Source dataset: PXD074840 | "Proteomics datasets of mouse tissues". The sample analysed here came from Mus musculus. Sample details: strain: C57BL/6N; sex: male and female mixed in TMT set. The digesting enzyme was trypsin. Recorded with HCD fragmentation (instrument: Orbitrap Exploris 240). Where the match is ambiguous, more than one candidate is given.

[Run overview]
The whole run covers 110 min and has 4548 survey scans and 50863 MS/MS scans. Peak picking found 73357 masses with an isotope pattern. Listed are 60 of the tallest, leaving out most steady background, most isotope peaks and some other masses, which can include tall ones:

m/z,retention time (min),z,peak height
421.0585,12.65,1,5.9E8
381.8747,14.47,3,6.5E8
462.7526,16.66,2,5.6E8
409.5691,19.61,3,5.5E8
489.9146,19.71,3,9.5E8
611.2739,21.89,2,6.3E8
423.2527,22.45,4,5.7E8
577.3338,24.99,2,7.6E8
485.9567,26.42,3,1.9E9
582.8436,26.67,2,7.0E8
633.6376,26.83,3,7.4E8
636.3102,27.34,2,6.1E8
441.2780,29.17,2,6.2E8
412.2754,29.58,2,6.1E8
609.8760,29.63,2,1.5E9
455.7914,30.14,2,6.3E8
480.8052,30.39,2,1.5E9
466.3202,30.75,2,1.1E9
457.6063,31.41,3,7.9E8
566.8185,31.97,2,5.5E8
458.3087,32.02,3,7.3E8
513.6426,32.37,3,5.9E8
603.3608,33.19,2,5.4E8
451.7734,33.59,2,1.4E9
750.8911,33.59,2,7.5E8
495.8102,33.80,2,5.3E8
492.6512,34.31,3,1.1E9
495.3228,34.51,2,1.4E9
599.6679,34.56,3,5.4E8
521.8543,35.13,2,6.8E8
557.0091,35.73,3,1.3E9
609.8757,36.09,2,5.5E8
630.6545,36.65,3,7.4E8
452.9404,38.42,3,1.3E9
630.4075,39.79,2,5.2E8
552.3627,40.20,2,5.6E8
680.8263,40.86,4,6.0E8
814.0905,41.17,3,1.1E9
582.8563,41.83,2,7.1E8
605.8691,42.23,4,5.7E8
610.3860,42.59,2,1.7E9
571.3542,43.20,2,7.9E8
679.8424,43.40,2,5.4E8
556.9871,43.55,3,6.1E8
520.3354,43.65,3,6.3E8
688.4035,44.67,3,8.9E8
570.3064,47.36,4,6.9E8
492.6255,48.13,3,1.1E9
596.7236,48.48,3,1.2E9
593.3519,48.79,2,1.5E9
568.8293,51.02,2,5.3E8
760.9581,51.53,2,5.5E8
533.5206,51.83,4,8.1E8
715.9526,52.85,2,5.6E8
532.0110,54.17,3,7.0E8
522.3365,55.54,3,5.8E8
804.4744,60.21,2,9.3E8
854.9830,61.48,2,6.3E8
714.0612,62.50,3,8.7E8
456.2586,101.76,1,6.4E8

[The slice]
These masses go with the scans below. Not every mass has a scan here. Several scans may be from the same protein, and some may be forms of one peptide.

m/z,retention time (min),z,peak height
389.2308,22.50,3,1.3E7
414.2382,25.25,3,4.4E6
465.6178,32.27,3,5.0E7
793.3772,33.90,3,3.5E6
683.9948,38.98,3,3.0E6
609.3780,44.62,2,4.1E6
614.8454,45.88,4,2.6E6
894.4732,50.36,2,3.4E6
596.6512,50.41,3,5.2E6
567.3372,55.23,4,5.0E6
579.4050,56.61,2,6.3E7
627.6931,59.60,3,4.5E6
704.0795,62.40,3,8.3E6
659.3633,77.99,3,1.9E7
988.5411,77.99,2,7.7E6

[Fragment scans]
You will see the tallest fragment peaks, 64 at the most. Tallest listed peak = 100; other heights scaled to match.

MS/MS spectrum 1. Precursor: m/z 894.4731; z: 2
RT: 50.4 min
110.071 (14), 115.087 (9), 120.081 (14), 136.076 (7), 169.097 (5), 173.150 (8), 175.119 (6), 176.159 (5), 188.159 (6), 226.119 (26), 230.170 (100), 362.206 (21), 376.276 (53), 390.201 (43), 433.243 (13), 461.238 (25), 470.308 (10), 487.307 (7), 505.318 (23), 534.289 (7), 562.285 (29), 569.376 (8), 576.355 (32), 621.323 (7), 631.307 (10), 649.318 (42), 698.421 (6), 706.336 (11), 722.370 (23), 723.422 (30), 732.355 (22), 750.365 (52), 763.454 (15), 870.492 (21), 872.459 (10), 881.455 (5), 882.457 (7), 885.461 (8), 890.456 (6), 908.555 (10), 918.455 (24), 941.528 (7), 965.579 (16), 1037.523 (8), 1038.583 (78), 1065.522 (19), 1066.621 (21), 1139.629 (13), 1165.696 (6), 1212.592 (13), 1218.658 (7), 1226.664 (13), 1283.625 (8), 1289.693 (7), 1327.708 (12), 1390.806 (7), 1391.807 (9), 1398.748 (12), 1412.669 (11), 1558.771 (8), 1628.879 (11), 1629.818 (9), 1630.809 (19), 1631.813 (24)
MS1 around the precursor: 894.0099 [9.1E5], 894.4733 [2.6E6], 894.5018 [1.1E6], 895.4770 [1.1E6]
Match: (tmt)-C(cam)ATSTPAFFAEK(tmt) - 99%
Explained peaks:
230.170: intact tag
1038.583: y7
376.276: y1
750.365: b5
390.201: b1
649.318: b4
576.355: y3
723.422: y4
562.285: b3
461.238: b2
918.455: b7
505.318: y2
722.370: a5
732.355: b5-H2O
870.492: y5
362.206: a1
1065.522: b8
120.081: immonium F
1226.664: y9
433.243: a2
1212.592: b9
1139.629: y8
1398.748: y11
1327.708: y10
1412.669: b11
631.307: b4-H2O
1037.523: a8
885.461: parent-H2O²⁺
1283.625: b10
487.307: y2-H2O
621.323: a4
941.528: y6
534.289: a3
890.456: a7
169.097: internal PA

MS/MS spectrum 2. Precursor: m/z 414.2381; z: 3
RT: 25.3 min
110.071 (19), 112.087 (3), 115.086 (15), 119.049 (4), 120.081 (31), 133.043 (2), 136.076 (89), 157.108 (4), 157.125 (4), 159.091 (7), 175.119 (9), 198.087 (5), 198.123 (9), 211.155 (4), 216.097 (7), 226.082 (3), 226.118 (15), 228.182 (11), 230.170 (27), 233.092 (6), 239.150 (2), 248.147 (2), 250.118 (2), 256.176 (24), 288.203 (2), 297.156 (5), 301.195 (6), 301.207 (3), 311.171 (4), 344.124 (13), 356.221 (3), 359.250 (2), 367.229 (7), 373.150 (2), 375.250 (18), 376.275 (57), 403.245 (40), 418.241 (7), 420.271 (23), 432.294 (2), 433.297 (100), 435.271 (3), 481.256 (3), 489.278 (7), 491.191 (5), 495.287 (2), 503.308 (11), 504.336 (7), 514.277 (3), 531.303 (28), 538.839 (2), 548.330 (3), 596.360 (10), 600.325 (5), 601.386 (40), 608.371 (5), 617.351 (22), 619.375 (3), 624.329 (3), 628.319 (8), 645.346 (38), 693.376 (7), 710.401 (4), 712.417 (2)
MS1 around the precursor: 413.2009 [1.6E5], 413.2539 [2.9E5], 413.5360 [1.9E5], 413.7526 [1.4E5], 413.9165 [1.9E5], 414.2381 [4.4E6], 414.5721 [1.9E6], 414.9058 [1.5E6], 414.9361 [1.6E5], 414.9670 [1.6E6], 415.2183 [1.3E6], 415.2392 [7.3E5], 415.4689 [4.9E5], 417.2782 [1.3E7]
Match: RVFQNYGK(tmt) - 99%
Explained peaks:
433.297: y2
136.076: immonium Y
376.275: y1
403.245: b3
645.346: b5
120.081: b2-NH3²⁺
531.303: b4
230.170: intact tag
256.176: b2
617.351: a5
375.250: a3
228.182: a2
503.308: a4
596.360: y3
628.319: b5-NH3
693.376: y4-NH3
710.401: y4
112.087: immonium R-NH3
514.277: b4-NH3
359.250: y1-NH3
239.150: b2-NH3

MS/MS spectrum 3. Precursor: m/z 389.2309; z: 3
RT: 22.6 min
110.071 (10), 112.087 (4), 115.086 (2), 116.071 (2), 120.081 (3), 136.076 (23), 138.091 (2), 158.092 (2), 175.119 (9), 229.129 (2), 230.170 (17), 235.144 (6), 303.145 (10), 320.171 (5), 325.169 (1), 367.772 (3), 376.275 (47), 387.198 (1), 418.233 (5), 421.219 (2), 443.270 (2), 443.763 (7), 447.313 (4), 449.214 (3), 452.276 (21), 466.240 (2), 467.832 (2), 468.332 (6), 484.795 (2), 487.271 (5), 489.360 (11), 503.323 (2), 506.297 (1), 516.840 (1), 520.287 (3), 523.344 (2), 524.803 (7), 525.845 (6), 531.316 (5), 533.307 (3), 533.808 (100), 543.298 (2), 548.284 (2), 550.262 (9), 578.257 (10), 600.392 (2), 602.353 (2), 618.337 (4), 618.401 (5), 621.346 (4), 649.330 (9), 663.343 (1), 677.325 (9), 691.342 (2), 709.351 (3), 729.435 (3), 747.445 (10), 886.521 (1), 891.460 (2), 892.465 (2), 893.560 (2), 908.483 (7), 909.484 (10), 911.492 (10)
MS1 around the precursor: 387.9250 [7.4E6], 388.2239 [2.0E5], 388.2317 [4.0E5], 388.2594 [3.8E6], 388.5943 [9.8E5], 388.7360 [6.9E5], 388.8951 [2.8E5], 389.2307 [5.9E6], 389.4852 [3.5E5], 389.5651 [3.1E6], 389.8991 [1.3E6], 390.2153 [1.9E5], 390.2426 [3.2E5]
Match: VYREELK(tmt) - 99%
Explained peaks:
533.808: y6²⁺
376.275: y1
136.076: immonium Y
452.276: y5²⁺
230.170: intact tag
489.360: y2
578.257: internal YREE
747.445: y4
677.325: b5
649.330: a5
443.763: y5-NH3²⁺
524.803: y6-H2O²⁺
235.144: a2
618.401: y3
320.171: internal YR
112.087: immonium R-NH3
449.214: internal YRE
729.435: y4-H2O
520.287: a4
600.392: y3-H2O
443.270: y5-H2O²⁺
548.284: b4
886.521: y5-NH3
387.198: b6-NH3²⁺

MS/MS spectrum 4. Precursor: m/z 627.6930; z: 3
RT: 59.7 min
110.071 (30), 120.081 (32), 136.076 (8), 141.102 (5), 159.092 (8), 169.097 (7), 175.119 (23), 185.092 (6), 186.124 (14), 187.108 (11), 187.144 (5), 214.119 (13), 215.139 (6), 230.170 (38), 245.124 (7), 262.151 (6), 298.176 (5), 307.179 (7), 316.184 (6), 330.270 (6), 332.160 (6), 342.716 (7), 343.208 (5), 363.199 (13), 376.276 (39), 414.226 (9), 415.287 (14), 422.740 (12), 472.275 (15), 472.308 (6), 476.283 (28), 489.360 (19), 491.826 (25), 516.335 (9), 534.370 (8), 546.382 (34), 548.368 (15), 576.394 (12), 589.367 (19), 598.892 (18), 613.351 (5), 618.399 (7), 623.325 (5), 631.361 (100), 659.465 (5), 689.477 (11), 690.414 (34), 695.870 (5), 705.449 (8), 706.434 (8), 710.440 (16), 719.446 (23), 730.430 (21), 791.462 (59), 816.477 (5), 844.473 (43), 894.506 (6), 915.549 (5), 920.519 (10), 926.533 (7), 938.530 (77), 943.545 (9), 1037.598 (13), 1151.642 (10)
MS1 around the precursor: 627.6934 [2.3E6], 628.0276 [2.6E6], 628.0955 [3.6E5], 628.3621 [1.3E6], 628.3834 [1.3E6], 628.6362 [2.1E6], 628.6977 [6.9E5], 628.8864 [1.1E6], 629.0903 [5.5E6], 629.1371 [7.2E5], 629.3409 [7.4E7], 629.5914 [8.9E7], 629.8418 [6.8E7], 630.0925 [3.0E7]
Match: K(tmt)GTDVNVFTTILTSR - 98%
Explained peaks:
631.361: b4
938.530: y8
791.462: y7
844.473: b6
230.170: intact tag
690.414: y6
120.081: immonium F
476.283: y4
175.119: y1
730.430: b5
589.367: y5
472.275: b7²⁺
186.124: internal VN-CO
415.287: b2
214.119: internal VN
1037.598: y9
363.199: y3
422.740: b6²⁺
1151.642: y10
920.519: y8-H2O
414.226: b6-NH3²⁺
943.545: b7
516.335: b3
307.179: b4-H2O²⁺
245.124: y2-NH3
262.151: y2
330.270: a1
316.184: b4²⁺
215.139: internal TI
915.549: a7
613.351: b4-H2O
187.144: internal TI-CO
816.477: a6

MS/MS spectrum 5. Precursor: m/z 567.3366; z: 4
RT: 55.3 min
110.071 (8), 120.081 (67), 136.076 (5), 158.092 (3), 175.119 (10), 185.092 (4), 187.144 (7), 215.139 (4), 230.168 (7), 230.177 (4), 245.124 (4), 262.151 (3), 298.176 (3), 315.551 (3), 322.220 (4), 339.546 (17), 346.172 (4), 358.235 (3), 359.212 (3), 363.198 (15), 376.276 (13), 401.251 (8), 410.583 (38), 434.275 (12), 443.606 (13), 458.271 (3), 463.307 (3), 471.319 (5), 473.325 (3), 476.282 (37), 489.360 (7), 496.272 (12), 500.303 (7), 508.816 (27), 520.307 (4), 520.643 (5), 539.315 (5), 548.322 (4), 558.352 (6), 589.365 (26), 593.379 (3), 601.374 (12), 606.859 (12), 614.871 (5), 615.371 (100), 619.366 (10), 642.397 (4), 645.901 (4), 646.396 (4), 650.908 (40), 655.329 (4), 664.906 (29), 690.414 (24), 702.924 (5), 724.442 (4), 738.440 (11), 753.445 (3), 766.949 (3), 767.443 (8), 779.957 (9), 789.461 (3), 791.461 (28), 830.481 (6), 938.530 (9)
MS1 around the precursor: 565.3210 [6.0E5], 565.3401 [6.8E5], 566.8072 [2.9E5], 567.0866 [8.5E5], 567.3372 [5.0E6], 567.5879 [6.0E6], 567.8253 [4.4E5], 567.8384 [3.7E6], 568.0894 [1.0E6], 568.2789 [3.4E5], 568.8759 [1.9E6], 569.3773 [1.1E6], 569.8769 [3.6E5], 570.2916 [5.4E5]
Compared with scan 4, this peptide measures about 385.26 Da heavier. Recurring here: scan 4's y1, y2, y3, y4, y5, y6, y7 and y8. Moved by the same mass, divided by the ion's charge: that scan's b4²⁺ to 508.816 (b5²⁺ here), b6²⁺ to 615.371 (b7²⁺ here), b7²⁺ to 664.906 (b8²⁺ here).
Match: (tmt)-RK(tmt)GTDVNVFTTILTSR - 99%
Explained peaks:
615.371: b7²⁺
120.081: immonium F
410.583: b7³⁺
476.282: y4
664.906: b8²⁺
791.461: y7
508.816: b5²⁺
589.365: y5
690.414: y6
339.546: b5³⁺
363.198: y3
443.606: b8³⁺
606.859: b7-NH3²⁺
738.440: b9²⁺
175.119: y1
938.530: y8
779.957: b10-H2O²⁺
187.144: internal TI-CO
230.168: intact tag
500.303: b5-NH3²⁺
830.481: b11-H2O²⁺
558.352: b6²⁺
346.172: y3-NH3
245.124: y2-NH3
215.139: internal TI
262.151: y2
458.271: y4-H2O
158.092: y1-NH3

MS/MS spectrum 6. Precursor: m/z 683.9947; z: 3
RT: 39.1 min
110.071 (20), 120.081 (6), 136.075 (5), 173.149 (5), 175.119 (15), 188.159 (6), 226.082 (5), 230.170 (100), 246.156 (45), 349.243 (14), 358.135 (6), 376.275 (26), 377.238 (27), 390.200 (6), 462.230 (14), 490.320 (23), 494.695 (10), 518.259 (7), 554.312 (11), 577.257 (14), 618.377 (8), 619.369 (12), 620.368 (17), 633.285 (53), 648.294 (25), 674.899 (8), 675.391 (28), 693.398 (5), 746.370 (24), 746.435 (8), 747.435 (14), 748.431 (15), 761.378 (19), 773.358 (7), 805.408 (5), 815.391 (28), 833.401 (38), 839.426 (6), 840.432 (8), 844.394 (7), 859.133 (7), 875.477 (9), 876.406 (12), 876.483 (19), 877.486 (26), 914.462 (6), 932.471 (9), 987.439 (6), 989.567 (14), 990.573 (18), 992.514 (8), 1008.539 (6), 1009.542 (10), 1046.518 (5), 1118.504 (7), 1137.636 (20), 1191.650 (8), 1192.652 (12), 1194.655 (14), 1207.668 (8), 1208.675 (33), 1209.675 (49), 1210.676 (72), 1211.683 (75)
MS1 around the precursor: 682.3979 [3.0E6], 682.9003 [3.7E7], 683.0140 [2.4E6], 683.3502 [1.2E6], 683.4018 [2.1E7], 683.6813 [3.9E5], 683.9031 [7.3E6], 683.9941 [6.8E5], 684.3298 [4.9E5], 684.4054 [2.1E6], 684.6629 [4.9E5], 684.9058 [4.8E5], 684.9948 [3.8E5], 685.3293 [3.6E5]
Match: (tmt)-C(cam)QDLSVNQDLADTDAR - 99%
Explained peaks:
230.170: intact tag
633.285: b3
246.156: y2
833.401: b5
815.391: b5-H2O
648.294: y6
746.370: b4
761.378: y7
175.119: y1
462.230: y4
577.257: y5
876.406: y8
932.471: b6
1118.504: y10
518.259: b2
390.200: b1
358.135: internal NQD
914.462: b6-H2O
987.439: y9-NH3
805.408: a5
1046.518: b7
Looks chimeric with: (tmt)-FLEQQNK(tmt)/2 at m/z 682.90, with y1 376.275, b2 490.320, y3 618.377, b3 619.369, y4 746.435, b5 875.477

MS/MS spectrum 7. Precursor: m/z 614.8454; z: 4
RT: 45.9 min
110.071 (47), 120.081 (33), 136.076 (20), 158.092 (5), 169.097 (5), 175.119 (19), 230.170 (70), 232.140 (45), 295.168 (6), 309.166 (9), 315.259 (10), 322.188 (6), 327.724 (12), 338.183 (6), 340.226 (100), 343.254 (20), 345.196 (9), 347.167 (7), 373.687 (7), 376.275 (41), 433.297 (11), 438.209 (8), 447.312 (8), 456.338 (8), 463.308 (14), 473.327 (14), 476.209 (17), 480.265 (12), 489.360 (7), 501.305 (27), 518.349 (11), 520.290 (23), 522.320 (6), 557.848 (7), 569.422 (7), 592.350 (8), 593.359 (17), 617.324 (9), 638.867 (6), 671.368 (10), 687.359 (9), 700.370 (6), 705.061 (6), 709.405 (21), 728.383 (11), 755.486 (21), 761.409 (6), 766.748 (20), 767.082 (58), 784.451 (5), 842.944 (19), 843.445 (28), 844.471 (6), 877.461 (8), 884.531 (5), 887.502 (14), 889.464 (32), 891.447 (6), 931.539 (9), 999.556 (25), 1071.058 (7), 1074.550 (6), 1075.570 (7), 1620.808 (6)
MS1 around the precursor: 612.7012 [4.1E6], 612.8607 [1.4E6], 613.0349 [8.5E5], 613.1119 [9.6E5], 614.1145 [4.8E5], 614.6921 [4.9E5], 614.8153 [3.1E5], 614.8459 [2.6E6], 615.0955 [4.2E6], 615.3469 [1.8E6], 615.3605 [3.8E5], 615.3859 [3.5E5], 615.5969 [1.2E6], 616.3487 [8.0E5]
Match: (tmt)-DLAK(tmt)DITSDTSGDFRK(tmt) - 90%
Explained peaks:
340.226: y3²⁺
230.170: intact tag
376.275: y1
120.081: immonium F
889.464: b13²⁺
501.305: b5²⁺
520.290: y7²⁺
709.405: b9²⁺
728.383: y11²⁺
345.196: b1
557.848: b6²⁺

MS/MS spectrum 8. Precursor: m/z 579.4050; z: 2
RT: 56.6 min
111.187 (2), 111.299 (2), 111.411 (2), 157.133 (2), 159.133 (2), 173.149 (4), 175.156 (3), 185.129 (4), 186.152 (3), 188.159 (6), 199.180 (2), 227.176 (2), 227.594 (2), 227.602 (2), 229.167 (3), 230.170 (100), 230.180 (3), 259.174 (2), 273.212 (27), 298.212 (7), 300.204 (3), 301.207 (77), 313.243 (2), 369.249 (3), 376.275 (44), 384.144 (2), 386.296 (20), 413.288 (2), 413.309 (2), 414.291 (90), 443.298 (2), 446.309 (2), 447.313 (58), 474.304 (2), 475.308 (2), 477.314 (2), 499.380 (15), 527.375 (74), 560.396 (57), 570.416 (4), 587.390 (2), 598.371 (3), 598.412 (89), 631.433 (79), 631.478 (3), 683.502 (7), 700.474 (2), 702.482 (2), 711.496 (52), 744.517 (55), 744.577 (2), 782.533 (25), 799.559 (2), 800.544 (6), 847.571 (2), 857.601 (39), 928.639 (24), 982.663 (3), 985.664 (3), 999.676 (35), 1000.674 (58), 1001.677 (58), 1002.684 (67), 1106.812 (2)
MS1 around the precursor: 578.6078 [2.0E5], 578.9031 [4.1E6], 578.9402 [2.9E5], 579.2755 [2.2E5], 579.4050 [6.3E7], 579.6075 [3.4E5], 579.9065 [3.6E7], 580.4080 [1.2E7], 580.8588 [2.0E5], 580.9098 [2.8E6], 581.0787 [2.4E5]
Match: (tmt)-ALLALAK(tmt) - 98%
Explained peaks:
230.170: intact tag
414.291: b2
598.412: b4
631.433: y4
301.207: b1
527.375: b3
447.313: y2
560.396: y3
744.517: y5
711.496: b5
376.275: y1
857.601: y6
273.212: a1
782.533: b6
386.296: a2
499.380: a3
298.212: internal LLA
683.502: a5
570.416: a4
185.129: internal LA
369.249: internal LALA
157.133: internal LA-CO
227.176: internal LL
199.180: internal LL-CO

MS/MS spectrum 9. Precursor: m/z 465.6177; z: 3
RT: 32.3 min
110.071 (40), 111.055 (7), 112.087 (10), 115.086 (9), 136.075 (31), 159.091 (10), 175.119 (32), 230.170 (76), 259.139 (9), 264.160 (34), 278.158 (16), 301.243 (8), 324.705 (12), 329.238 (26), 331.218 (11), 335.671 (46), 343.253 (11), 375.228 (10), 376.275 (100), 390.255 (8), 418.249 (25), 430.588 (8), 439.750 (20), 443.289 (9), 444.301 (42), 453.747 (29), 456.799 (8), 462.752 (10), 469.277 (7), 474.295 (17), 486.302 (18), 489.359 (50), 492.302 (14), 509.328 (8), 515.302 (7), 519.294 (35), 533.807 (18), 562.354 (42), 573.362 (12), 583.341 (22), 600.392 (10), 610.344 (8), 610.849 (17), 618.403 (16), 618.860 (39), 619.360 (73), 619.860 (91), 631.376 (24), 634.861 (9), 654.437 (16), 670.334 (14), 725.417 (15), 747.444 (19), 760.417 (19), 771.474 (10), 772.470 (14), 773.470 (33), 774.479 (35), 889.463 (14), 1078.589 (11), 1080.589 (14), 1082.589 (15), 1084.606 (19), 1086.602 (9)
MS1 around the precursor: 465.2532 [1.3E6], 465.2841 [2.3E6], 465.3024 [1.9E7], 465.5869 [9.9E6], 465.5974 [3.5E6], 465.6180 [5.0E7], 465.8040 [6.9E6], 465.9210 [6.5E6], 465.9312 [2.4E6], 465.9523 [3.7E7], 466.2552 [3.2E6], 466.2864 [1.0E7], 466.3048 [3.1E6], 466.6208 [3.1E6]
Against scan 3, this peptide measures about 229.16 Da heavier. Recurring here: scan 3's y1, y2, y3, y4 and y6²⁺.
Match: (tmt)-VYREELK(tmt) - 99%
Explained peaks:
376.275: y1
230.170: intact tag
489.359: y2
136.075: immonium Y
453.747: b5²⁺
329.238: b1
631.376: b3-NH3
747.444: y4
760.417: b4-NH3
533.807: y6²⁺
474.295: b2-H2O
618.403: y3
889.463: b5-NH3
492.302: b2
324.705: b3²⁺
112.087: immonium R-NH3
600.392: y3-H2O
301.243: a1

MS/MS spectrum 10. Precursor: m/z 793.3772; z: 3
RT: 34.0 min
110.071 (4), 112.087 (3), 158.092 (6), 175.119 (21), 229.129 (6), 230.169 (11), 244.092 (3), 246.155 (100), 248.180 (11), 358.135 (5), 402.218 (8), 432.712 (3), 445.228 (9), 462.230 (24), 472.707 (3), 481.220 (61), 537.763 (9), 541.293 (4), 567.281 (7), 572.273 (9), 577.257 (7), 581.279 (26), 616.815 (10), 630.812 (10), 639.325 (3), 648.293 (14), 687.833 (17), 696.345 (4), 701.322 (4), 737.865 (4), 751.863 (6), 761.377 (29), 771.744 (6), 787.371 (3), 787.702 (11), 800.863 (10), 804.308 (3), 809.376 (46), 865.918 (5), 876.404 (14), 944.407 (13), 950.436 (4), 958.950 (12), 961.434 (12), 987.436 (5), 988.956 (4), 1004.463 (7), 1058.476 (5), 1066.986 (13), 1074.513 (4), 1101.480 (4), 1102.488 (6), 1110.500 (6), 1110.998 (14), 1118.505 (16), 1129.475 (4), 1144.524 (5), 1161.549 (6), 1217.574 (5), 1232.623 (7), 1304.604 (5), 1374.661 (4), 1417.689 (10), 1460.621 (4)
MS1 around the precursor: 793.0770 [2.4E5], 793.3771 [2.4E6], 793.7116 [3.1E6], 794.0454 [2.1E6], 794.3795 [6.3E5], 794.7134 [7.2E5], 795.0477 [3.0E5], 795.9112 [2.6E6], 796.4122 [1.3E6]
Compared with scan 6, the neutral mass is about 328.15 Da heavier. The peaks in common include that scan's y1, y2, y4, y5, y6, y7, y8 and y10. Moved by the same mass: scan 6's b3 to 961.434 (b6 here), b4 to 1074.513 (b7 here), b5 to 1161.549 (b8 here), b7 to 1374.661 (b10 here).
Match: (tmt)-GDRC(cam)QDLSVNQDLADTDAR - 99%
Explained peaks:
246.155: y2
481.220: b6²⁺
809.376: b12²⁺
761.377: y7
581.279: b8²⁺
462.230: y4
175.119: y1
687.833: b10²⁺
1118.505: y10
876.404: y8
648.293: y6
1066.986: b17²⁺
944.407: b6-NH3
961.434: b6
958.950: b15²⁺
230.169: intact tag
787.702: parent-NH3³⁺
1417.689: y13
800.863: b12-NH3²⁺
630.812: b9²⁺
572.273: b8-H2O²⁺
537.763: b7²⁺
402.218: b2
1004.463: y9
577.257: y5
1161.549: b8
158.092: y1-NH3
229.129: y2-NH3
751.863: b11²⁺
1304.604: y12
865.918: b13²⁺
987.436: y9-NH3
1217.574: y11
1058.476: b17-NH3²⁺
1144.524: b8-NH3
358.135: internal NQD
1374.661: b10
541.293: b3-NH3
1101.480: y10-NH3
701.322: b4-NH3
950.436: b15-NH3²⁺
988.956: y17²⁺
1074.513: b7
787.371: parent-H2O³⁺
472.707: b6-NH3²⁺
244.092: internal QD
112.087: immonium R-NH3

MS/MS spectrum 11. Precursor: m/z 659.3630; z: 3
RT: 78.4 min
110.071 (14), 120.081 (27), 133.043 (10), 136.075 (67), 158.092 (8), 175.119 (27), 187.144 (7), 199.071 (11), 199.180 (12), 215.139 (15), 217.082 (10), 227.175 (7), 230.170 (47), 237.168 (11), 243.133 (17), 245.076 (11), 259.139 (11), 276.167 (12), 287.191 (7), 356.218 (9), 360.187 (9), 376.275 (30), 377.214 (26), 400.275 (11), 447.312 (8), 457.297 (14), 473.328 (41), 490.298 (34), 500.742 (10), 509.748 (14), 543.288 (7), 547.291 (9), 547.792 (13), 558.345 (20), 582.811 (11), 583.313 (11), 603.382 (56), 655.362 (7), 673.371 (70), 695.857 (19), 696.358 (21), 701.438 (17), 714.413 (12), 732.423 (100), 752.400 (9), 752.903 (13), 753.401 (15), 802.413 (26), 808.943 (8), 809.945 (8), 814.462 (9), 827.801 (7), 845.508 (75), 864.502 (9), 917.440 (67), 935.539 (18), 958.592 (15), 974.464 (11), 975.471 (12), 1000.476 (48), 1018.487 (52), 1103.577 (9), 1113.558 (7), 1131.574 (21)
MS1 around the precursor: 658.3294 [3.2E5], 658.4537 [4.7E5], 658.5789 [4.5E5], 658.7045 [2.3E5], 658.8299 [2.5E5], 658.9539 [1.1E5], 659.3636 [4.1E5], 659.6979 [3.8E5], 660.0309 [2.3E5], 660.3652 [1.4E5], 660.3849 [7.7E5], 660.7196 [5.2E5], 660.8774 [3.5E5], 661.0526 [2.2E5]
Match: (tmt)-GLGTDEDTLIEILTTR - 99%
Explained peaks:
732.423: y6
845.508: y7
673.371: b5
917.440: b7
603.382: y5
1018.487: b8
1000.476: b8-H2O
230.170: intact tag
490.298: y4
175.119: y1
802.413: b6
377.214: y3
1131.574: b9
558.345: b4
243.133: internal IE
215.139: internal TL
958.592: y8
457.297: b3
276.167: y2
199.180: internal LI-CO
714.413: y6-H2O
400.275: b2
245.076: internal DE
259.139: y2-NH3
199.071: internal TD-H2O
217.082: internal TD
356.218: internal LIE
1103.577: a9
360.187: y3-NH3
158.092: y1-NH3
187.144: internal TL-CO
1113.558: b9-H2O
655.362: b5-H2O
227.175: internal LI
287.191: b1

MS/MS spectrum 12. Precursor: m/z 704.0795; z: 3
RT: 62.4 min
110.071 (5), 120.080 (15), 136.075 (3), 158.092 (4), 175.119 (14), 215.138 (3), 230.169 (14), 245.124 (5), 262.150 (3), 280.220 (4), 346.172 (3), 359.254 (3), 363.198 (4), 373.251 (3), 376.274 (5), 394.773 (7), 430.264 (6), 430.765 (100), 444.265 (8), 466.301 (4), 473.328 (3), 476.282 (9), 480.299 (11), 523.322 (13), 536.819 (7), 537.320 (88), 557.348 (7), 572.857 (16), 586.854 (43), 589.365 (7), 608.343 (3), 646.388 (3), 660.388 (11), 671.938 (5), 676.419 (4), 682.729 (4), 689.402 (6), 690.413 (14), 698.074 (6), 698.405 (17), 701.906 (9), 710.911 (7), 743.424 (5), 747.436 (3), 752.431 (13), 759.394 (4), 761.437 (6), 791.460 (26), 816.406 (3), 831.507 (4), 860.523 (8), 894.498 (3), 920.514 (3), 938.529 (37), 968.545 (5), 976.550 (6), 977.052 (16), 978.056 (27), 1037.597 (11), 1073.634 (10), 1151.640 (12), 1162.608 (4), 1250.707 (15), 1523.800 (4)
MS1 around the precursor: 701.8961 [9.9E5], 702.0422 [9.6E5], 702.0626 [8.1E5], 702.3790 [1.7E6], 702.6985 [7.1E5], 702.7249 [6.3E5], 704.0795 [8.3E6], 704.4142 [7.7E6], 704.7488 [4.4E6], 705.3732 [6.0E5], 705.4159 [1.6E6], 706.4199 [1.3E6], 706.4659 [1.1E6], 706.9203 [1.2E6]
Compared with scan 4, the neutral mass is about 229.16 Da heavier. Recurring here: scan 4's y3, y4, y5, y6, y7, y8, y9 and y10. Shifted by that mass, divided by the ion's charge: that scan's b4 to 860.523, b4²⁺ to 430.765, b6 to 1073.634, b6²⁺ to 537.320, b7²⁺ to 586.854.
Match: (tmt)-K(tmt)GTDVNVFTTILTSR - 99%
Explained peaks:
430.765: b4²⁺
537.320: b6²⁺
586.854: b7²⁺
938.529: y8
791.460: y7
698.405: parent-NH3³⁺
120.080: immonium F
1250.707: y11
690.413: y6
230.169: intact tag
175.119: y1
752.431: b10-H2O²⁺
1151.640: y10
480.299: b5²⁺
1037.597: y9
660.388: b8²⁺
1073.634: b6
701.906: b9-H2O²⁺
476.282: y4
860.523: b4
710.911: b9²⁺
589.365: y5
698.074: parent-H2O³⁺
761.437: b10²⁺
245.124: y2-NH3
158.092: y1-NH3
363.198: y3
1523.800: y14
373.251: b3²⁺
346.172: y3-NH3
920.514: y8-H2O
215.138: internal TI
262.150: y2

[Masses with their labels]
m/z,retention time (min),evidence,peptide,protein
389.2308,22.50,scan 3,VYREELK(tmt),Anxa1
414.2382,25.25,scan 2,RVFQNYGK(tmt),Anxa1
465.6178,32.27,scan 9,(tmt)-VYREELK(tmt),Anxa1
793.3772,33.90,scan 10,(tmt)-GDRC(cam)QDLSVNQDLADTDAR,Anxa1
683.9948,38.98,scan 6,(tmt)-C(cam)QDLSVNQDLADTDAR,Anxa1
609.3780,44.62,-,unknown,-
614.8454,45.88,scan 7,(tmt)-DLAK(tmt)DITSDTSGDFRK(tmt),Anxa1
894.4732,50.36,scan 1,(tmt)-C(cam)ATSTPAFFAEK(tmt),Anxa1
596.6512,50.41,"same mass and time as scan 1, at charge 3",(tmt)-C(cam)ATSTPAFFAEK(tmt),Anxa1
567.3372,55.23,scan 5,(tmt)-RK(tmt)GTDVNVFTTILTSR,Anxa1
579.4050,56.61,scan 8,(tmt)-ALLALAK(tmt),Anxa1 (or a close relative)
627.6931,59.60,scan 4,K(tmt)GTDVNVFTTILTSR,Anxa1
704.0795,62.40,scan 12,(tmt)-K(tmt)GTDVNVFTTILTSR,Anxa1
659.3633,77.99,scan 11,(tmt)-GLGTDEDTLIEILTTR,Anxa1
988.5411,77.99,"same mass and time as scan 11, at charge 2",(tmt)-GLGTDEDTLIEILTTR,Anxa1

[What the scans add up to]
- Scans 1, 2, 3, 4, 5, 6, 7, 8, 9, 10, 11 and 12: 10 peptides of Annexin A1 (Anxa1, P10107). These scans cover residues 129-144, 155-161, 163-204, 213-228, 235-242 and 270-281 of its 346 residues. 1 of the peptides could also come from a close relative.